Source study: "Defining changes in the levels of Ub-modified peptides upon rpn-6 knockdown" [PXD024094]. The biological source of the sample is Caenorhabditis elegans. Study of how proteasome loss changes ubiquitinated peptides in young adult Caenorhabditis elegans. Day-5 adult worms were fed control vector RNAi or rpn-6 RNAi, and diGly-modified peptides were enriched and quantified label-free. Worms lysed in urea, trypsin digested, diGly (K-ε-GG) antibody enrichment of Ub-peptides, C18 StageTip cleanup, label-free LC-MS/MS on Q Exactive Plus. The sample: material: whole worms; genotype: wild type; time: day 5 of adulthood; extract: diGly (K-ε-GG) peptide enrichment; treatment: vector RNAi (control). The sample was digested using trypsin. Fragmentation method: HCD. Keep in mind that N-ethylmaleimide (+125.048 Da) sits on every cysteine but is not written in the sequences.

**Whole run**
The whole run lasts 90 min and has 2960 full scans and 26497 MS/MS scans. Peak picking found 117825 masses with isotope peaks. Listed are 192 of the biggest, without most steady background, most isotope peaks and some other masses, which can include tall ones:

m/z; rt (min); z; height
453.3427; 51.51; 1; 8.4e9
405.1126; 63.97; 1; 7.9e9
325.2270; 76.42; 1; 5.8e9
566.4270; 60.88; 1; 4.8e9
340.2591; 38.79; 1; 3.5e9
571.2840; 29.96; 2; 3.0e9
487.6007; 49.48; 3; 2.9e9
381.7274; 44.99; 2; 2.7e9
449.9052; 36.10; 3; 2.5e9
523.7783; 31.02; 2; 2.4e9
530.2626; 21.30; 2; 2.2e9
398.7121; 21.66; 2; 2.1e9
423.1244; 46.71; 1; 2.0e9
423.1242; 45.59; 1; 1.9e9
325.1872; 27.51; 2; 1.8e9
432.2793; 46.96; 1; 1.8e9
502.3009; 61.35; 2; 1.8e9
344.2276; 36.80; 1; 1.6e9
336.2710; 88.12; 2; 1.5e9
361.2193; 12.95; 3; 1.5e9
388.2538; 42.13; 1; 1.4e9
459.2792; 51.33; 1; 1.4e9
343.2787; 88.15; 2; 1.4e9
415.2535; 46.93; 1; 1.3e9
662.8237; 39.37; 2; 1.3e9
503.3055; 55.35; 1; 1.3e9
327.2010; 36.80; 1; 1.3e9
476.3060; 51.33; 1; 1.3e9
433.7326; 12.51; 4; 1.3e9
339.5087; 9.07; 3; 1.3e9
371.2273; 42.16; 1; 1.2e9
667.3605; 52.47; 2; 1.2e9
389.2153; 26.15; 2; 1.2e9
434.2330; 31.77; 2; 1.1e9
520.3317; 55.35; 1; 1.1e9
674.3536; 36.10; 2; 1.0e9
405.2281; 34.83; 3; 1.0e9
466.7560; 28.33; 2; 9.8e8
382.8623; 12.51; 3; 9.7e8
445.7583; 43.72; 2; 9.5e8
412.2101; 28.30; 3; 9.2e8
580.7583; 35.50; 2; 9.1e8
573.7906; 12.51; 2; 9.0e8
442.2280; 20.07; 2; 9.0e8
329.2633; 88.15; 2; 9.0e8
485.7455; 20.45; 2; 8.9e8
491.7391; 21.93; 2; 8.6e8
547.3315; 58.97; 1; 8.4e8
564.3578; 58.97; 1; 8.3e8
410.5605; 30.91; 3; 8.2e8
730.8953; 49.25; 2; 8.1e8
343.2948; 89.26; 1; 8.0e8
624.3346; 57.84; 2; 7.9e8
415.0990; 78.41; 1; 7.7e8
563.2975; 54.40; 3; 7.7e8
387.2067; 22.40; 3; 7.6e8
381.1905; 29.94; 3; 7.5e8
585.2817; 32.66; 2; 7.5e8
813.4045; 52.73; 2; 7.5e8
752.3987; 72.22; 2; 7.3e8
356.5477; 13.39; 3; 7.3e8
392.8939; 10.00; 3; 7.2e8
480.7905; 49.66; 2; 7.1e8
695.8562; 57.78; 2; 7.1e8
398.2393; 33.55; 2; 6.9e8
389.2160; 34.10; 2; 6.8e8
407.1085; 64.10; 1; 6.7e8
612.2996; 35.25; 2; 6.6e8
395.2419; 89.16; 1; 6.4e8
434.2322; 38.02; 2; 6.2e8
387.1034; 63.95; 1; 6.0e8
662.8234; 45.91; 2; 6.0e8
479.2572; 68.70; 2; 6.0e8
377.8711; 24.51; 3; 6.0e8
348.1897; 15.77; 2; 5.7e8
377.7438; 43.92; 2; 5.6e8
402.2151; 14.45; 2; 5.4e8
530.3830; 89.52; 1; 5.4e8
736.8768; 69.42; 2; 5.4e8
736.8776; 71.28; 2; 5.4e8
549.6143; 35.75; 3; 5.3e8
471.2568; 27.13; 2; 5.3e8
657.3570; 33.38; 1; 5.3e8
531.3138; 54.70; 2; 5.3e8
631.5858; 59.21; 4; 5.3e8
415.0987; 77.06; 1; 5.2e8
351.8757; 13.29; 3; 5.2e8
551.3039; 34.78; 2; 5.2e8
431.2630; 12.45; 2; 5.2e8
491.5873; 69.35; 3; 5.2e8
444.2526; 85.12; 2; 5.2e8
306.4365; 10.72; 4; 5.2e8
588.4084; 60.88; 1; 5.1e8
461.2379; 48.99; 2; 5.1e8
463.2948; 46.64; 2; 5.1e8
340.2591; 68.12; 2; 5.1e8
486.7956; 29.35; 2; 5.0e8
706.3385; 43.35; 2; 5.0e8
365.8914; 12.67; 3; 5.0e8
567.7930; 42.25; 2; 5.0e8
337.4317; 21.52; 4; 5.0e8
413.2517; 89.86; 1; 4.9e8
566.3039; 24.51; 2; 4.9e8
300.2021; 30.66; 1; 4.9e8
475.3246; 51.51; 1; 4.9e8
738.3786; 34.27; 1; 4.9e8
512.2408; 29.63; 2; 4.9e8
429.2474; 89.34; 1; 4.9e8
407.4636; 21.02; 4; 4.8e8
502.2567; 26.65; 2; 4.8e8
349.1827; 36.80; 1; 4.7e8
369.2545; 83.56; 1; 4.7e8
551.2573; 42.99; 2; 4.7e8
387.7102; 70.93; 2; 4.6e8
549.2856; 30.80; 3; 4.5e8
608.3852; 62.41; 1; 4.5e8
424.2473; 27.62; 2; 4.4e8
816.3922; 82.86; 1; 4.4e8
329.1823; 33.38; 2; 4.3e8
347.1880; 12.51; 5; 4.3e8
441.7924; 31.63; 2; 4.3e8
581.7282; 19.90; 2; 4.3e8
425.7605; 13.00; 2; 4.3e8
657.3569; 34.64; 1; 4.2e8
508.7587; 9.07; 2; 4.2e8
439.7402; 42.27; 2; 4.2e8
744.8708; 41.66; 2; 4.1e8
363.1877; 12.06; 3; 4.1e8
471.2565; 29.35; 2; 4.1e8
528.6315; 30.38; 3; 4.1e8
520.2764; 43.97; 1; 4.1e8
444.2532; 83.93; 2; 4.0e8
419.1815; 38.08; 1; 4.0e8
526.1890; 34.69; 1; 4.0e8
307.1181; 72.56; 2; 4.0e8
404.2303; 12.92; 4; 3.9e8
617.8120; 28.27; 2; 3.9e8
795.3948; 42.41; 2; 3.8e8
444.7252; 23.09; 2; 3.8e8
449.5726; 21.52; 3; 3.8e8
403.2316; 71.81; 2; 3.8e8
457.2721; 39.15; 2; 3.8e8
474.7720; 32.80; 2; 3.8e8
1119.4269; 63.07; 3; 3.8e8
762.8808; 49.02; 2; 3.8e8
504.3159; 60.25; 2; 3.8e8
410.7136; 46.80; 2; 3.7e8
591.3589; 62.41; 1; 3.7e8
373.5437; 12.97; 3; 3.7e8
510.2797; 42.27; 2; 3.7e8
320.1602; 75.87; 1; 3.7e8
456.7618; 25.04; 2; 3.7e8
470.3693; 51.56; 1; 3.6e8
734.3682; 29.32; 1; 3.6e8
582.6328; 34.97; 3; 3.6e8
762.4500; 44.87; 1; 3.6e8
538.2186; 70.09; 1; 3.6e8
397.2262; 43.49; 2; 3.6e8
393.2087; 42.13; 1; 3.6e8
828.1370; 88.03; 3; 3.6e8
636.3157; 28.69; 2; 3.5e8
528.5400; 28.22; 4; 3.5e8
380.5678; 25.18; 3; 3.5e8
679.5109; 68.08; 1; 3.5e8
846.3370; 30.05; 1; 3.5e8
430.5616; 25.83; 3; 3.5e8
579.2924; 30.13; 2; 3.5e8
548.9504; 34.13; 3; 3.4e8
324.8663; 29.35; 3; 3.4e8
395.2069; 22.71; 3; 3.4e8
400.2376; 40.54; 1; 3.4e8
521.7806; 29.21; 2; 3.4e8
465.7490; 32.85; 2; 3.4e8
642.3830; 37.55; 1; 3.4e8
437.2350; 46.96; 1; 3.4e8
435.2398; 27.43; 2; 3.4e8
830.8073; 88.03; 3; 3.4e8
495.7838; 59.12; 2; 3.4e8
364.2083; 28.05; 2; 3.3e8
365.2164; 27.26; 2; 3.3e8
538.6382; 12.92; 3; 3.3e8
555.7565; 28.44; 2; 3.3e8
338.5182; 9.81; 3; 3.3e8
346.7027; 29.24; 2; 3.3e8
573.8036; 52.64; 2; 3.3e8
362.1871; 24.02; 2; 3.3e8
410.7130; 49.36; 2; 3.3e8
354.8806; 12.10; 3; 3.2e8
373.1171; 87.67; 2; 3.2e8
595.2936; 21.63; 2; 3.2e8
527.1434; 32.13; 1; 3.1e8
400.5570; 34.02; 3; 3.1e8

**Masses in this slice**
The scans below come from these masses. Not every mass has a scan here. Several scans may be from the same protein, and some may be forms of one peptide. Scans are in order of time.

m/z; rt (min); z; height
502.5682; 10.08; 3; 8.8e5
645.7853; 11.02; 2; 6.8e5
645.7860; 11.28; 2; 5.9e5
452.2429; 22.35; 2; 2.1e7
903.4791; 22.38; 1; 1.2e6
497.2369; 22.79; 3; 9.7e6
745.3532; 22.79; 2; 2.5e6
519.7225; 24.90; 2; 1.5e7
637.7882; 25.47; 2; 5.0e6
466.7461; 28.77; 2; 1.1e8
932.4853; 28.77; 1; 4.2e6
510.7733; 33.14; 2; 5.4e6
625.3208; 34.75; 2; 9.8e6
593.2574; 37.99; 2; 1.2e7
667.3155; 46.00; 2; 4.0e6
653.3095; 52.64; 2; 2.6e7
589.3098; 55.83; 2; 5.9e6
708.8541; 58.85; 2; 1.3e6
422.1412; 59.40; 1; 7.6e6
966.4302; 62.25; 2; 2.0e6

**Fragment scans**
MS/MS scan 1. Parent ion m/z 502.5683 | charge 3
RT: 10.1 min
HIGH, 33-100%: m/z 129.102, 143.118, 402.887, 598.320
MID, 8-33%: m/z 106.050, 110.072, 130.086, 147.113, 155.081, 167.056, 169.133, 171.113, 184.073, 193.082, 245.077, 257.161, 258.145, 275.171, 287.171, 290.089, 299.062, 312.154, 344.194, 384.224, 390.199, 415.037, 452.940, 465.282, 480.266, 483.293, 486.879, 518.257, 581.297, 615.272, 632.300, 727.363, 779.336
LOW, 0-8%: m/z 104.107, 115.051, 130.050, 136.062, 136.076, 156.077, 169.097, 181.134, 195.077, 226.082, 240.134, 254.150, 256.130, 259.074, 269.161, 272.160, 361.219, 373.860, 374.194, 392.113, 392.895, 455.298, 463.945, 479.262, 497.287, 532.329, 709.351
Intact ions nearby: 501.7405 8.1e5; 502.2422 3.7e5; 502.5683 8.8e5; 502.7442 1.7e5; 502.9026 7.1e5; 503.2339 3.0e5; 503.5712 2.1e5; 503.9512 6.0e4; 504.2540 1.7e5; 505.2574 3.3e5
Suggested sequence: KSAPVDEM(+15.99)NQDQK
Posterior probability: 0.99
Labelled peaks:
147.113,y1
275.171,y2
390.199,y3
518.257,y4
632.300,y5
779.336,y6
287.171,b3
384.224,b4
483.293,b5
598.320,b6
727.363,b7
129.102,y1-H2O
130.086,y1-NH3
257.161,y2-H2O
258.145,y2-NH3
615.272,y5-NH3
269.161,b3-H2O
465.282,b5-H2O
581.297,b6-NH3
709.351,b7-H2O
455.298,a5
256.130,int(SAP)
312.154,int(PVD)
392.113,int(DEM(+15.99))

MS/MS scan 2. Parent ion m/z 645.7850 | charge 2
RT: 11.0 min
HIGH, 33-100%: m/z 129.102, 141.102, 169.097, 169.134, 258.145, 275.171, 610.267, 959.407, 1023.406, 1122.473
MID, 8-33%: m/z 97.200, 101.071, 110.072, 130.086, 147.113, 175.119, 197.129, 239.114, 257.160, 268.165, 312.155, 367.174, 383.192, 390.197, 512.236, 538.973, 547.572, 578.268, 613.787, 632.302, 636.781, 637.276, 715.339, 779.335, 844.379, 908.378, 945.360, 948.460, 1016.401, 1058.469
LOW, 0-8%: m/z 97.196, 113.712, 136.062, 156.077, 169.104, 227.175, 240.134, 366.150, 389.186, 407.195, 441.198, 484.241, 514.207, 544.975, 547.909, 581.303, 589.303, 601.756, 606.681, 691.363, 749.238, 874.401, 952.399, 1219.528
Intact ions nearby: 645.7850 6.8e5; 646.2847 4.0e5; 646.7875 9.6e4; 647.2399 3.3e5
Against scan 1, the neutral mass is about 215.13 Da lighter. The peaks in common include that scan's y1, y2, y3, y5 and y6. Moved by the same mass: that scan's b4 to 169.097 (b2 here), b5 to 268.165 (b3 here), b6 to 383.192 (b4 here), b7 to 512.236 (b5 here).
Suggested sequence: APVDEM(+15.99)NQDQK
Posterior probability: 0.99
Labelled peaks:
147.113,y1
275.171,y2
390.197,y3
632.302,y5
779.335,y6
908.378,y7
1023.406,y8
1122.473,y9
1219.528,y10
610.267,y10^2
169.097,b2
268.165,b3
383.192,b4
512.236,b5
1016.401,b9
129.102,y1-H2O
130.086,y1-NH3
257.160,y2-H2O
258.145,y2-NH3
715.339,y6-CH4SO
844.379,y7-CH4SO
959.407,y8-CH4SO
1058.469,y9-CH4SO
578.268,y10-CH4SO^2
601.756,y10-NH3^2
952.399,b9-CH4SO
141.102,a2
484.241,a5
613.787,parent-CH4SO^2
636.781,parent-H2O^2
637.276,parent-NH3^2
169.134,int(PV-CO)
197.129,int(PV)
312.155,int(PVD)
441.198,int(PVDE)
101.071,Imm-Q

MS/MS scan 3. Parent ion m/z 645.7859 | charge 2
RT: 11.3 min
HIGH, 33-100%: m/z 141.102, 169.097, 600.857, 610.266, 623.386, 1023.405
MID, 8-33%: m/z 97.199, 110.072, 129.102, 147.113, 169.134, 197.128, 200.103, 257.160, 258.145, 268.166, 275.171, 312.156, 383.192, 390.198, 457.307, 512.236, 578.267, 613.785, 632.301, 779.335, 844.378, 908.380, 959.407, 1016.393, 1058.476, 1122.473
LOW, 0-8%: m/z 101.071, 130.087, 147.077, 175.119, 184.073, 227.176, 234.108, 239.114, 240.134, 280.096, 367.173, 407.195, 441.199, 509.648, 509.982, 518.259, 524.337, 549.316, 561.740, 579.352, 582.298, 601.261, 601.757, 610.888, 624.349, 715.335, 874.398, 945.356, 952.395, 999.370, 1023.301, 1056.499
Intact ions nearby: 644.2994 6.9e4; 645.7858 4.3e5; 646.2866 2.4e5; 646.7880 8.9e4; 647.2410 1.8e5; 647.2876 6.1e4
Same precursor as scan 2 and at about the same time. The peaks in common include that scan's y2, y3, y5, y6, y7, y8, y9 and y10^2.
Suggested sequence: APVDEM(+15.99)NQDQK
Posterior probability: 0.99
Labelled peaks:
147.113,y1
275.171,y2
390.198,y3
518.259,y4
632.301,y5
779.335,y6
908.380,y7
1023.405,y8
1122.473,y9
561.740,y9^2
610.266,y10^2
169.097,b2
268.166,b3
383.192,b4
512.236,b5
1016.393,b9
129.102,y1-H2O
130.087,y1-NH3
257.160,y2-H2O
258.145,y2-NH3
715.335,y6-CH4SO
844.378,y7-CH4SO
959.407,y8-CH4SO
1058.476,y9-CH4SO
578.267,y10-CH4SO^2
601.261,y10-H2O^2
601.757,y10-NH3^2
952.395,b9-CH4SO
999.370,b9-NH3
141.102,a2
613.785,parent-CH4SO^2
169.134,int(PV-CO)
197.128,int(PV)
312.156,int(PVD)
441.199,int(PVDE)
101.071,Imm-Q

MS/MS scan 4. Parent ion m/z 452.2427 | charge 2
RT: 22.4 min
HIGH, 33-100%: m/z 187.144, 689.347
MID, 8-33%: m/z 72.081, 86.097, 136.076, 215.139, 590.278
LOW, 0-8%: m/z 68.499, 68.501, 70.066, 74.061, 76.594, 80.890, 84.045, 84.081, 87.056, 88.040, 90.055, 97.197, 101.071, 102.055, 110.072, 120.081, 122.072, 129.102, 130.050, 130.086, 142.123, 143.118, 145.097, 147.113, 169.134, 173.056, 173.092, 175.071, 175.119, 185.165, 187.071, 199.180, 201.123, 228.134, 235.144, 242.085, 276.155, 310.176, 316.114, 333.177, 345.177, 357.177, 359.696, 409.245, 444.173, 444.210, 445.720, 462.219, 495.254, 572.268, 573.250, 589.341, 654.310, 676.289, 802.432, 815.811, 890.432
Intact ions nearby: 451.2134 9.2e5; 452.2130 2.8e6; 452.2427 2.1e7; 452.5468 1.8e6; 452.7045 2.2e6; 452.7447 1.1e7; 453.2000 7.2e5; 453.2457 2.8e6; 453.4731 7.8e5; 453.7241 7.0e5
Suggested sequence: TIVQEGEK
Posterior probability: 0.99
Labelled peaks:
147.113,y1
276.155,y2
333.177,y3
462.219,y4
590.278,y5
689.347,y6
345.177,y6^2
802.432,y7
215.139,b2
129.102,y1-H2O
130.086,y1-NH3
444.210,y4-H2O
572.268,y5-H2O
573.250,y5-NH3
74.061,a1
187.144,a2
187.071,int(EG)
228.134,int(VQ)
316.114,int(EGE)
357.177,int(VQE)
444.173,int(QEGE)
72.081,Imm-V
84.045,Imm-E-H2O
84.081,Imm-K-NH3
86.097,Imm-L/I
101.071,Imm-Q
102.055,Imm-E

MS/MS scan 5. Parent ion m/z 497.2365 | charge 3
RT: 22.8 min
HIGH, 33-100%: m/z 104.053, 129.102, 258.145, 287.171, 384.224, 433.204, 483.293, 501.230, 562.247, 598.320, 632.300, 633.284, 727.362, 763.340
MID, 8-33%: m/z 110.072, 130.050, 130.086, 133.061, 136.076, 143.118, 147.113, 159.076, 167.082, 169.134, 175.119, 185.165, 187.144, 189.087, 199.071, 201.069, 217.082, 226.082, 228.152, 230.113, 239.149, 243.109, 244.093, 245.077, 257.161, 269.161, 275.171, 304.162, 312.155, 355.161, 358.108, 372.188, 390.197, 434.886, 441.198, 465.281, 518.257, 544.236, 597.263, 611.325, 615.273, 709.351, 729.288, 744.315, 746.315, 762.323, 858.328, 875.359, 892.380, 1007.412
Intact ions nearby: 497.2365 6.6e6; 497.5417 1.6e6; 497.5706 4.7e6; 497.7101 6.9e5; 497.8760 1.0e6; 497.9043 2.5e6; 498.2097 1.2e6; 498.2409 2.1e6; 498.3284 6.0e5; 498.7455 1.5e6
Compared with scan 1, the neutral mass is about 16.00 Da lighter. Recurring here: scan 1's b5, b6, b7, y1, y2, y3, y4 and y5. Moved by the same mass: scan 1's y6 to 763.340.
Suggested sequence: KSAPVDEMNQDQK
Posterior probability: 0.99
Labelled peaks:
147.113,y1
275.171,y2
390.197,y3
518.257,y4
632.300,y5
763.340,y6
892.380,y7
1007.412,y8
287.171,b3
384.224,b4
483.293,b5
598.320,b6
727.362,b7
129.102,y1-H2O
130.086,y1-NH3
257.161,y2-H2O
258.145,y2-NH3
372.188,y3-H2O
501.230,y4-NH3
615.273,y5-NH3
746.315,y6-NH3
875.359,y7-NH3
269.161,b3-H2O
465.281,b5-H2O
709.351,b7-H2O
159.076,int(SA)
217.082,int(DE-CO)
243.109,int(NQ)
244.093,int(QD)
245.077,int(DE)
312.155,int(PVD)
441.198,int(PVDE)
104.053,Imm-M

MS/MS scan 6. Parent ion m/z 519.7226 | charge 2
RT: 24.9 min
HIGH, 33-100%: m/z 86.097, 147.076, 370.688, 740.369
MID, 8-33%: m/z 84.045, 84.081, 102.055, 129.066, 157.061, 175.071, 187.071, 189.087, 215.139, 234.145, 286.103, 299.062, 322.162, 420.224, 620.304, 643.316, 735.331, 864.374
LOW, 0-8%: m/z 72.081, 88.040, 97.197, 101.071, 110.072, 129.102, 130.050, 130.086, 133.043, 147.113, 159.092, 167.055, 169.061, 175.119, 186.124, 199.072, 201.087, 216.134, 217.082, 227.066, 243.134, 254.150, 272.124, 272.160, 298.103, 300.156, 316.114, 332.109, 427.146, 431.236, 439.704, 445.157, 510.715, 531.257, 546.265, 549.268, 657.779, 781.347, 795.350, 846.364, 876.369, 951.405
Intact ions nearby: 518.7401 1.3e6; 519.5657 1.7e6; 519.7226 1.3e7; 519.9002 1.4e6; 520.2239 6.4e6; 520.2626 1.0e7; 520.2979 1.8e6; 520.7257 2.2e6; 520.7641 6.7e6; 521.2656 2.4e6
Suggested sequence: SSEDAEWSK
Posterior probability: 0.99
Labelled peaks:
147.113,y1
234.145,y2
420.224,y3
549.268,y4
620.304,y5
735.331,y6
864.374,y7
951.405,y8
175.071,b2
129.102,y1-H2O
130.086,y1-NH3
216.134,y2-H2O
531.257,y4-H2O
846.364,y7-H2O
157.061,b2-H2O
286.103,b3-H2O
147.076,a2
510.715,parent-H2O^2
298.103,int(EDA-H2O)
316.114,int(EDA)
332.109,int(SED)
445.157,int(EDAE)
84.045,Imm-E-H2O
84.081,Imm-K-NH3
88.040,Imm-D
102.055,Imm-E
159.092,Imm-W

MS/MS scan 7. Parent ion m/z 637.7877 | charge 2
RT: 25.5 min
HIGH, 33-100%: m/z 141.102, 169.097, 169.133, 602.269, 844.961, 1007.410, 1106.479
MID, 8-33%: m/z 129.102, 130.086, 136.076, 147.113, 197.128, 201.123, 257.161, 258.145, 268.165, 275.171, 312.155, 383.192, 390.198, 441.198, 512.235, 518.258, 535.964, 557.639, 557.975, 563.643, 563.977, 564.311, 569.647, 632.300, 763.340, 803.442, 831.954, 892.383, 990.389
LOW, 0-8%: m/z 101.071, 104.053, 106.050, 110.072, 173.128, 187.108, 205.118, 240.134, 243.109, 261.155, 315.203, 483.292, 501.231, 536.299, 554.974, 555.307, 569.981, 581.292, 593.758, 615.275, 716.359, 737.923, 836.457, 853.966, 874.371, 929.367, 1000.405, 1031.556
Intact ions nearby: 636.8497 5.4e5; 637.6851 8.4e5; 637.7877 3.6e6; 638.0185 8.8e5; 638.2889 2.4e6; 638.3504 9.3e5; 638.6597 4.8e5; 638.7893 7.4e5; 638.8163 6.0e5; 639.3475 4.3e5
Relative to scan 2, the neutral mass is about 15.99 Da lighter. Recurring here: that scan's b2, b3, b4, b5, y1, y2, y3 and y5. Moved by the same mass: that scan's b9 to 1000.405, y6 to 763.340, y7 to 892.383, y8 to 1007.410, y9 to 1106.479.
Suggested sequence: APVDEMNQDQK
Posterior probability: 0.99
Labelled peaks:
147.113,y1
275.171,y2
390.198,y3
518.258,y4
632.300,y5
763.340,y6
892.383,y7
1007.410,y8
1106.479,y9
602.269,y10^2
169.097,b2
268.165,b3
383.192,b4
512.235,b5
1000.405,b9
129.102,y1-H2O
130.086,y1-NH3
257.161,y2-H2O
258.145,y2-NH3
501.231,y4-NH3
615.275,y5-NH3
874.371,y7-H2O
990.389,y8-NH3
593.758,y10-NH3^2
141.102,a2
169.133,int(PV-CO)
197.128,int(PV)
243.109,int(NQ)
312.155,int(PVD)
441.198,int(PVDE)
101.071,Imm-Q
104.053,Imm-M

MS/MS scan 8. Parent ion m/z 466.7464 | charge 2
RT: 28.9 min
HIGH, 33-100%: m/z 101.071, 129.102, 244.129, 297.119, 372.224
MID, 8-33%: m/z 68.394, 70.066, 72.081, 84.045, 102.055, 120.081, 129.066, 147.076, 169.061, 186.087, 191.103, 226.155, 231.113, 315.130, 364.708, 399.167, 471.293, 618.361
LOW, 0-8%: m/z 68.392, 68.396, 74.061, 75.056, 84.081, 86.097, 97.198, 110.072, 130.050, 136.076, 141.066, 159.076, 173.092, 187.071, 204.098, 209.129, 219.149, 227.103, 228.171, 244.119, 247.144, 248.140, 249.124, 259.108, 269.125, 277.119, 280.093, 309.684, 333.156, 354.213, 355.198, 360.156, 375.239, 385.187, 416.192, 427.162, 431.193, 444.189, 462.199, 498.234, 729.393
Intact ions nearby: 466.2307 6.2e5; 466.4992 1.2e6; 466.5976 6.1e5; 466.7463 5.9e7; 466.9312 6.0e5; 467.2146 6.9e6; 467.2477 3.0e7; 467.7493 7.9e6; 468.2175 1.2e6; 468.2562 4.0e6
Suggested sequence: EGQFVKPQ
Posterior probability: 0.99
Labelled peaks:
147.076,y1
244.129,y2
372.224,y3
471.293,y4
618.361,y5
309.684,y5^2
187.071,b2
315.130,b3
462.199,b4
129.066,y1-H2O
130.050,y1-NH3
227.103,y2-NH3
354.213,y3-H2O
355.198,y3-NH3
729.393,y6-NH3
169.061,b2-H2O
297.119,b3-H2O
444.189,b4-H2O
102.055,a1
159.076,a2
186.087,int(GQ)
219.149,int(FV-CO)
226.155,int(KP)
228.171,int(VK)
247.144,int(FV)
333.156,int(GQF)
375.239,int(FVK)
70.066,Imm-P
72.081,Imm-V
84.045,Imm-E-H2O
84.081,Imm-K-NH3
101.071,Imm-Q
120.081,Imm-F

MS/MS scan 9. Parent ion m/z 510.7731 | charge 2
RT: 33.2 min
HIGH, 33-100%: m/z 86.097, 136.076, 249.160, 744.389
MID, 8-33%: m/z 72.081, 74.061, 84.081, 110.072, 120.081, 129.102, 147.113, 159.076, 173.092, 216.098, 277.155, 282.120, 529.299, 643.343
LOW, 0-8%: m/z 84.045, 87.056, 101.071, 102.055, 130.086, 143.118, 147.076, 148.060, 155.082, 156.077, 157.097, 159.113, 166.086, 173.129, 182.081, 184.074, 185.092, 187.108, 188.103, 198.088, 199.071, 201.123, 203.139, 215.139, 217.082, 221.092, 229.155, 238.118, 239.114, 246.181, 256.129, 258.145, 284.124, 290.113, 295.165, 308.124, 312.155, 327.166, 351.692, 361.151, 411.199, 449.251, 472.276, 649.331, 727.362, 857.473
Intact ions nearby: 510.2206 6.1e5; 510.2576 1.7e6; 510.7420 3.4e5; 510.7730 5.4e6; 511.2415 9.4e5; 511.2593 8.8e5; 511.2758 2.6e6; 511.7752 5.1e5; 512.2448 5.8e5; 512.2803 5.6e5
Suggested sequence: YITNGPEVK
Posterior probability: 0.99
Labelled peaks:
147.113,y1
246.181,y2
472.276,y4
529.299,y5
643.343,y6
744.389,y7
857.473,y8
277.155,b2
129.102,y1-H2O
130.086,y1-NH3
229.155,y2-NH3
727.362,y7-NH3
249.160,a2
155.082,int(GP)
188.103,int(TN-CO)
198.088,int(TN-H2O)
215.139,int(IT)
216.098,int(TN)
284.124,int(GPE)
72.081,Imm-V
74.061,Imm-T
84.045,Imm-E-H2O
84.081,Imm-K-NH3
86.097,Imm-L/I
87.056,Imm-N
102.055,Imm-E
136.076,Imm-Y

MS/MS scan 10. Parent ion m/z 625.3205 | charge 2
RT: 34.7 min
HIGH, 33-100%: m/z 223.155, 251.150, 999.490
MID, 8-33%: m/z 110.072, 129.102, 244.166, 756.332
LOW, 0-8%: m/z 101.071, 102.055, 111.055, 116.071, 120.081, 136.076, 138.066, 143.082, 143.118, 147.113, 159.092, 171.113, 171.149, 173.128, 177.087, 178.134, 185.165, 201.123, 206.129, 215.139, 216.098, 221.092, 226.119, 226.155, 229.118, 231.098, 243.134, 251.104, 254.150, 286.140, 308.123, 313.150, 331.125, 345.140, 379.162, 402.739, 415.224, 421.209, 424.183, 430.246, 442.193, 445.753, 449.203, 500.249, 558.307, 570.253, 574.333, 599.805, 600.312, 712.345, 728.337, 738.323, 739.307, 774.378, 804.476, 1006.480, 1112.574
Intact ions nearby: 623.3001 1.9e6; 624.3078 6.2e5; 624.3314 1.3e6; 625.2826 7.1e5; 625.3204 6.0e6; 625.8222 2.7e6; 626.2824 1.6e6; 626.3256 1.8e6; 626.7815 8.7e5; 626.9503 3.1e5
Suggested sequence: HIPQSEQWPK
Posterior probability: 0.99
Labelled peaks:
147.113,y1
244.166,y2
430.246,y3
558.307,y4
774.378,y6
999.490,y8
500.249,y8^2
1112.574,y9
251.150,b2
1006.480,b8
129.102,y1-H2O
226.155,y2-H2O
223.155,a2
216.098,int(QS)
226.119,int(PQ)
313.150,int(PQS)
345.140,int(QSE)
442.193,int(PQSE)
570.253,int(PQSEQ)
756.332,int(PQSEQW)
101.071,Imm-Q
102.055,Imm-E
110.072,Imm-H
159.092,Imm-W

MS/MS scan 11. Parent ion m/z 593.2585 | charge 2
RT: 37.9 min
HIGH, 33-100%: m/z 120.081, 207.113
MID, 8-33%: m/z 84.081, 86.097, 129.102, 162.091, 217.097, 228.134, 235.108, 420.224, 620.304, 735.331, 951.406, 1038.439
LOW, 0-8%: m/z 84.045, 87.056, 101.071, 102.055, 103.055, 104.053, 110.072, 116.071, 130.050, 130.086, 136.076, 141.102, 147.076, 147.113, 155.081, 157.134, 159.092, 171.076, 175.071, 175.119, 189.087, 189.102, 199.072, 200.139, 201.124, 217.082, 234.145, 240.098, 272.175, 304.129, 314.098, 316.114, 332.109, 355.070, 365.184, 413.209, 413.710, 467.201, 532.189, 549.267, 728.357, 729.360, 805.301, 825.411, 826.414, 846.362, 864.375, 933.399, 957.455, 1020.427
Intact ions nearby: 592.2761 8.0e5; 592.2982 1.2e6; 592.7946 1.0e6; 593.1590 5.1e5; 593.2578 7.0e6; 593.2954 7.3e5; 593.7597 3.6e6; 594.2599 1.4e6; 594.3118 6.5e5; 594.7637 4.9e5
Against scan 6, the neutral mass is about 147.07 Da heavier. The peaks in common include scan 6's y1, y2, y3, y4, y5, y6, y7 and y8.
Suggested sequence: FSSEDAEWSK
Posterior probability: 0.99
Labelled peaks:
147.113,y1
234.145,y2
420.224,y3
549.267,y4
620.304,y5
735.331,y6
864.375,y7
951.406,y8
1038.439,y9
235.108,b2
129.102,y1-H2O
130.086,y1-NH3
846.362,y7-H2O
933.399,y8-H2O
467.201,y8-H2O^2
1020.427,y9-H2O
217.097,b2-H2O
304.129,b3-H2O
207.113,a2
147.076,int(SS-CO)
175.071,int(SS)
189.087,int(SE-CO)
199.072,int(SE-H2O)
217.082,int(SE)
314.098,int(SED-H2O)
316.114,int(EDA)
332.109,int(SED)
84.045,Imm-E-H2O
84.081,Imm-K-NH3
102.055,Imm-E
120.081,Imm-F
159.092,Imm-W

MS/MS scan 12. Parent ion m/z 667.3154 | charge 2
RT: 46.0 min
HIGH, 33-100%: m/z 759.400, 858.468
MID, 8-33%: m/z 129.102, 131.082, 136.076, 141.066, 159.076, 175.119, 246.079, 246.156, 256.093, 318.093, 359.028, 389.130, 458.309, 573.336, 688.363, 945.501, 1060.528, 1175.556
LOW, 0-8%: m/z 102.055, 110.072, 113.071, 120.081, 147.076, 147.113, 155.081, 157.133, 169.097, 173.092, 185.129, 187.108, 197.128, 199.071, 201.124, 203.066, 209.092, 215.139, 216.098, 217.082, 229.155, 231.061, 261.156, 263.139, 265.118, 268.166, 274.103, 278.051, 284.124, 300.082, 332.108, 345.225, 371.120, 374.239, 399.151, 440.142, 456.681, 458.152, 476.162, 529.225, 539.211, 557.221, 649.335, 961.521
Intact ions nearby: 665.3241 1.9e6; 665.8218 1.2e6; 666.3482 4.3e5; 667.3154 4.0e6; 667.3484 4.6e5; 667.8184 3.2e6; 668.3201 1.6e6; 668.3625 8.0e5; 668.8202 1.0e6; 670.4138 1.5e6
Suggested sequence: GTDDSVADDIVAR
Posterior probability: 0.99
Labelled peaks:
175.119,y1
246.156,y2
345.225,y3
458.309,y4
573.336,y5
688.363,y6
759.400,y7
858.468,y8
945.501,y9
1060.528,y10
1175.556,y11
159.076,b2
274.103,b3
389.130,b4
476.162,b5
141.066,b2-H2O
256.093,b3-H2O
371.120,b4-H2O
458.152,b5-H2O
557.221,b6-H2O
131.082,a2
169.097,int(SV-H2O)
187.108,int(SV)
199.071,int(TD-H2O)
203.066,int(DS)
217.082,int(TD)
231.061,int(DD)
300.082,int(DDS-H2O)
318.093,int(DDS)
332.108,int(TDD)

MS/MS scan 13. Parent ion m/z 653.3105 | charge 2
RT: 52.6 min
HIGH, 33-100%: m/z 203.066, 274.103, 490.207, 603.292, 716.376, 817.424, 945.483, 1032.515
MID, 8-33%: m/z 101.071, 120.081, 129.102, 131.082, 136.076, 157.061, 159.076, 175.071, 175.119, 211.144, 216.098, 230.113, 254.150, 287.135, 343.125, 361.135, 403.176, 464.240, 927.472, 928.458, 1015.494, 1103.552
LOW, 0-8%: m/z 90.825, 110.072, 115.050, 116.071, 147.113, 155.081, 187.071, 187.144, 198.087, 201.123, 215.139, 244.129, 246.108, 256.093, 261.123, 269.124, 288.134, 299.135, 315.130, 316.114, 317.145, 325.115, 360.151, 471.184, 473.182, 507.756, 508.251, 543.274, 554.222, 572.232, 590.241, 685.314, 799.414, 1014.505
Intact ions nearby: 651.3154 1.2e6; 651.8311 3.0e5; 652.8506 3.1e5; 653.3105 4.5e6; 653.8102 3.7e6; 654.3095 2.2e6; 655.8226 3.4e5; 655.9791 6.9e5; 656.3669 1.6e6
Suggested sequence: SDASQTLISCR
Posterior probability: 0.99
Labelled peaks:
175.119,y1
403.176,y2
490.207,y3
603.292,y4
716.376,y5
817.424,y6
945.483,y7
1032.515,y8
1103.552,y9
203.066,b2
274.103,b3
361.135,b4
590.241,b6
473.182,y3-NH3
799.414,y6-H2O
927.472,y7-H2O
928.458,y7-NH3
464.240,y7-H2O^2
1014.505,y8-H2O
1015.494,y8-NH3
507.756,y8-H2O^2
508.251,y8-NH3^2
543.274,y9-H2O^2
256.093,b3-H2O
343.125,b4-H2O
471.184,b5-H2O
572.232,b6-H2O
685.314,b7-H2O
175.071,a2
246.108,a3
131.082,int(AS-CO)
159.076,int(AS)
187.071,int(DA)
187.144,int(TL-CO)
198.087,int(SQ-H2O)
201.123,int(IS)
215.139,int(TL)
216.098,int(SQ)
230.113,int(QT)
269.124,int(ASQ-H2O)
287.135,int(ASQ)
299.135,int(SQT-H2O)
317.145,int(SQT)
101.071,Imm-Q

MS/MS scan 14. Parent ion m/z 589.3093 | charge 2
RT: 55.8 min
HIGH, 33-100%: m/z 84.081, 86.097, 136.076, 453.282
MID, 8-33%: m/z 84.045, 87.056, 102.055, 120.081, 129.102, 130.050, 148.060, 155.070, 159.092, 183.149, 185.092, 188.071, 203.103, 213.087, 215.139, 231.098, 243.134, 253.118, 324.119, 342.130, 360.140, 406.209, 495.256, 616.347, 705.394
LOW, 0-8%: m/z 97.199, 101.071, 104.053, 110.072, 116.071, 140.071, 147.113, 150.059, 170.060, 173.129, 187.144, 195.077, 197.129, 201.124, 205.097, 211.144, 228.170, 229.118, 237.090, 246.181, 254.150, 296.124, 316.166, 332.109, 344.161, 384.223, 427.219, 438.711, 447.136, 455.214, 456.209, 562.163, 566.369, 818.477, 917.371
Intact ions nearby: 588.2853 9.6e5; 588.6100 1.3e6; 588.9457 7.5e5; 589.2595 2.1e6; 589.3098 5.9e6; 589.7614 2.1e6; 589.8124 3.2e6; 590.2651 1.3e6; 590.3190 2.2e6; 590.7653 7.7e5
Suggested sequence: ETELPIK(+114.04)YA
Posterior probability: 0.99
Labelled peaks:
253.118,y2
495.256,y3
705.394,y5
818.477,y6
231.098,b2
360.140,b3
213.087,b2-H2O
342.130,b3-H2O
455.214,b4-H2O
102.055,a1
203.103,a2
183.149,int(LP-CO)
211.144,int(LP)
215.139,int(EL-CO)
243.134,int(EL)
406.209,int(K(+114.04)Y)
453.282,int(PIK(+114.04))
566.369,int(LPIK(+114.04))
616.347,int(PIK(+114.04)Y)
84.045,Imm-E-H2O
86.097,Imm-L/I
136.076,Imm-Y

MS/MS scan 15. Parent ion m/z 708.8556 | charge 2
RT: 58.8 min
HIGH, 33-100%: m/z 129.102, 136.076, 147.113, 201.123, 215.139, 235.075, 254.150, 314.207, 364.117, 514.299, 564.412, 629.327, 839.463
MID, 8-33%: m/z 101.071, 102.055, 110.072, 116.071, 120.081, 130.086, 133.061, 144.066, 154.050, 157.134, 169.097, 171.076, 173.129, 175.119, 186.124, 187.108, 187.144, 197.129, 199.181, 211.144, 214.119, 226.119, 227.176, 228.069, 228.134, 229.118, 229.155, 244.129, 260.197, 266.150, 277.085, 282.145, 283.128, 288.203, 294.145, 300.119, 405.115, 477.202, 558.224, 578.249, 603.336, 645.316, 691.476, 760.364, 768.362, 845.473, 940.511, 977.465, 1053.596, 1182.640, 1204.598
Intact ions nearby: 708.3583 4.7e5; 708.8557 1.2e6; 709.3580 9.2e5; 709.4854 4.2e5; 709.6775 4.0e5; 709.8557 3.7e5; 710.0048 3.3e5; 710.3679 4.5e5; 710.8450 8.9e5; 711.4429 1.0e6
Suggested sequence: SM(+15.99)ELTPIDPELR
Posterior probability: 0.99
Labelled peaks:
175.119,y1
288.203,y2
514.299,y4
629.327,y5
839.463,y7
940.511,y8
1053.596,y9
1182.640,y10
235.075,b2
364.117,b3
477.202,b4
578.249,b5
171.076,b2-CH4SO
300.119,b3-CH4SO
102.055,Imm-E

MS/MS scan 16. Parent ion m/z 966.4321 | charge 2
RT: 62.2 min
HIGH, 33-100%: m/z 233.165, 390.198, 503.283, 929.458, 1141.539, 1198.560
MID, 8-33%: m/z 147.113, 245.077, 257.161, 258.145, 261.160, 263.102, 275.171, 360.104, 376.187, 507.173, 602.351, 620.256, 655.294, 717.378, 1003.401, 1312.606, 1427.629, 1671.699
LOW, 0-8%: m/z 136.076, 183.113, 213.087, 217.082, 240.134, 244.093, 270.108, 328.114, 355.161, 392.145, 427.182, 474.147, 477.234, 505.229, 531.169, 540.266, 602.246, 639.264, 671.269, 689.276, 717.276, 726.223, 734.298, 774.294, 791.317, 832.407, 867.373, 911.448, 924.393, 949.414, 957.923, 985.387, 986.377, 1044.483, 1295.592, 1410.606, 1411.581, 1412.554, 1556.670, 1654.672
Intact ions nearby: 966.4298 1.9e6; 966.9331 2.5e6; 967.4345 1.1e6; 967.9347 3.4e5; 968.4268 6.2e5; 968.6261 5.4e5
Suggested sequence: LFDEDNGPDPDDVLDQK
Posterior probability: 0.99
Labelled peaks:
147.113,y1
275.171,y2
390.198,y3
503.283,y4
602.351,y5
717.378,y6
832.407,y7
929.458,y8
1044.483,y9
1141.539,y10
1198.560,y11
1312.606,y12
1427.629,y13
1556.670,y14
1671.699,y15
261.160,b2
376.187,b3
505.229,b4
620.256,b5
734.298,b6
791.317,b7
1003.401,b9
257.161,y2-H2O
258.145,y2-NH3
911.448,y8-H2O
1410.606,y13-NH3
1654.672,y15-NH3
602.246,b5-H2O
717.276,b6-NH3
774.294,b7-NH3
985.387,b9-H2O
986.377,b9-NH3
1412.554,b13-NH3
233.165,a2
477.234,a4
957.923,parent-NH3^2
213.087,int(PD)
217.082,int(DE-CO)
244.093,int(DQ)
245.077,int(DE)
263.102,int(FD)
270.108,int(GPD)
328.114,int(DPD)
360.104,int(DED)
392.145,int(FDE)
427.182,int(PDDV)
474.147,int(DEDN)
507.173,int(FDED)
540.266,int(PDDVL)
639.264,int(PDPDDV)
655.294,int(PDDVLD)

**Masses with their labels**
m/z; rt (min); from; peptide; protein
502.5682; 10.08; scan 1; KSAPVDEM(+15.99)NQDQK; vit-5
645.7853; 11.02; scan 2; APVDEM(+15.99)NQDQK; vit-5
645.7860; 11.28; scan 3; APVDEM(+15.99)NQDQK; vit-5
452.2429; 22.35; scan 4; TIVQEGEK; vit-5 (or a close relative)
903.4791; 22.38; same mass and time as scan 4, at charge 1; TIVQEGEK; vit-5 (or a close relative)
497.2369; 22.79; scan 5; KSAPVDEMNQDQK; vit-5
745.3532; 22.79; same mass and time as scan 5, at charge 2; KSAPVDEMNQDQK; vit-5
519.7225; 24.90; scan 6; SSEDAEWSK; vit-5 (or a close relative)
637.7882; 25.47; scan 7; APVDEMNQDQK; vit-5
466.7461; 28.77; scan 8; EGQFVKPQ; vit-5 (or a close relative)
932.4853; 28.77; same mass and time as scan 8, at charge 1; EGQFVKPQ; vit-5 (or a close relative)
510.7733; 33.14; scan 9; YITNGPEVK; ttr-36
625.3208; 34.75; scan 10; HIPQSEQWPK; vit-5 (or a close relative)
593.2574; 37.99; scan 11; FSSEDAEWSK; vit-5 (or a close relative)
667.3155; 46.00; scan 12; GTDDSVADDIVAR; sars-1
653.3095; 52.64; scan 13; SDASQTLISCR; vit-5 (or a close relative)
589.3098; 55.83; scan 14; ETELPIK(+114.04)YA; sars-1
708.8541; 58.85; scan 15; SM(+15.99)ELTPIDPELR; ttr-36
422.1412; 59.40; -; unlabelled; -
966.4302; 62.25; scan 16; LFDEDNGPDPDDVLDQK; ttr-36

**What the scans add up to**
- Scans 1, 2, 3, 4, 5, 6, 7, 8, 10, 11 and 13: 8 peptides of Vitellogenin-5 (vit-5, P06125). These scans cover residues 47-57, 81-90, 125-134, 148-160, 187-194 and 228-235 of its 1603 residues. 6 of the peptides could also come from a close relative.
- Scans 9, 15 and 16: 3 peptides of Transthyretin-like family protein (ttr-36, Q45EK1). These scans cover residues 43-59, 73-84 and 108-116 of its 139 residues.
- Scans 12 and 14: 2 peptides of Probable serine--tRNA ligase, cytoplasmic (sars-1, Q18678). These scans cover residues 75-87 and 287-295 of its 487 residues.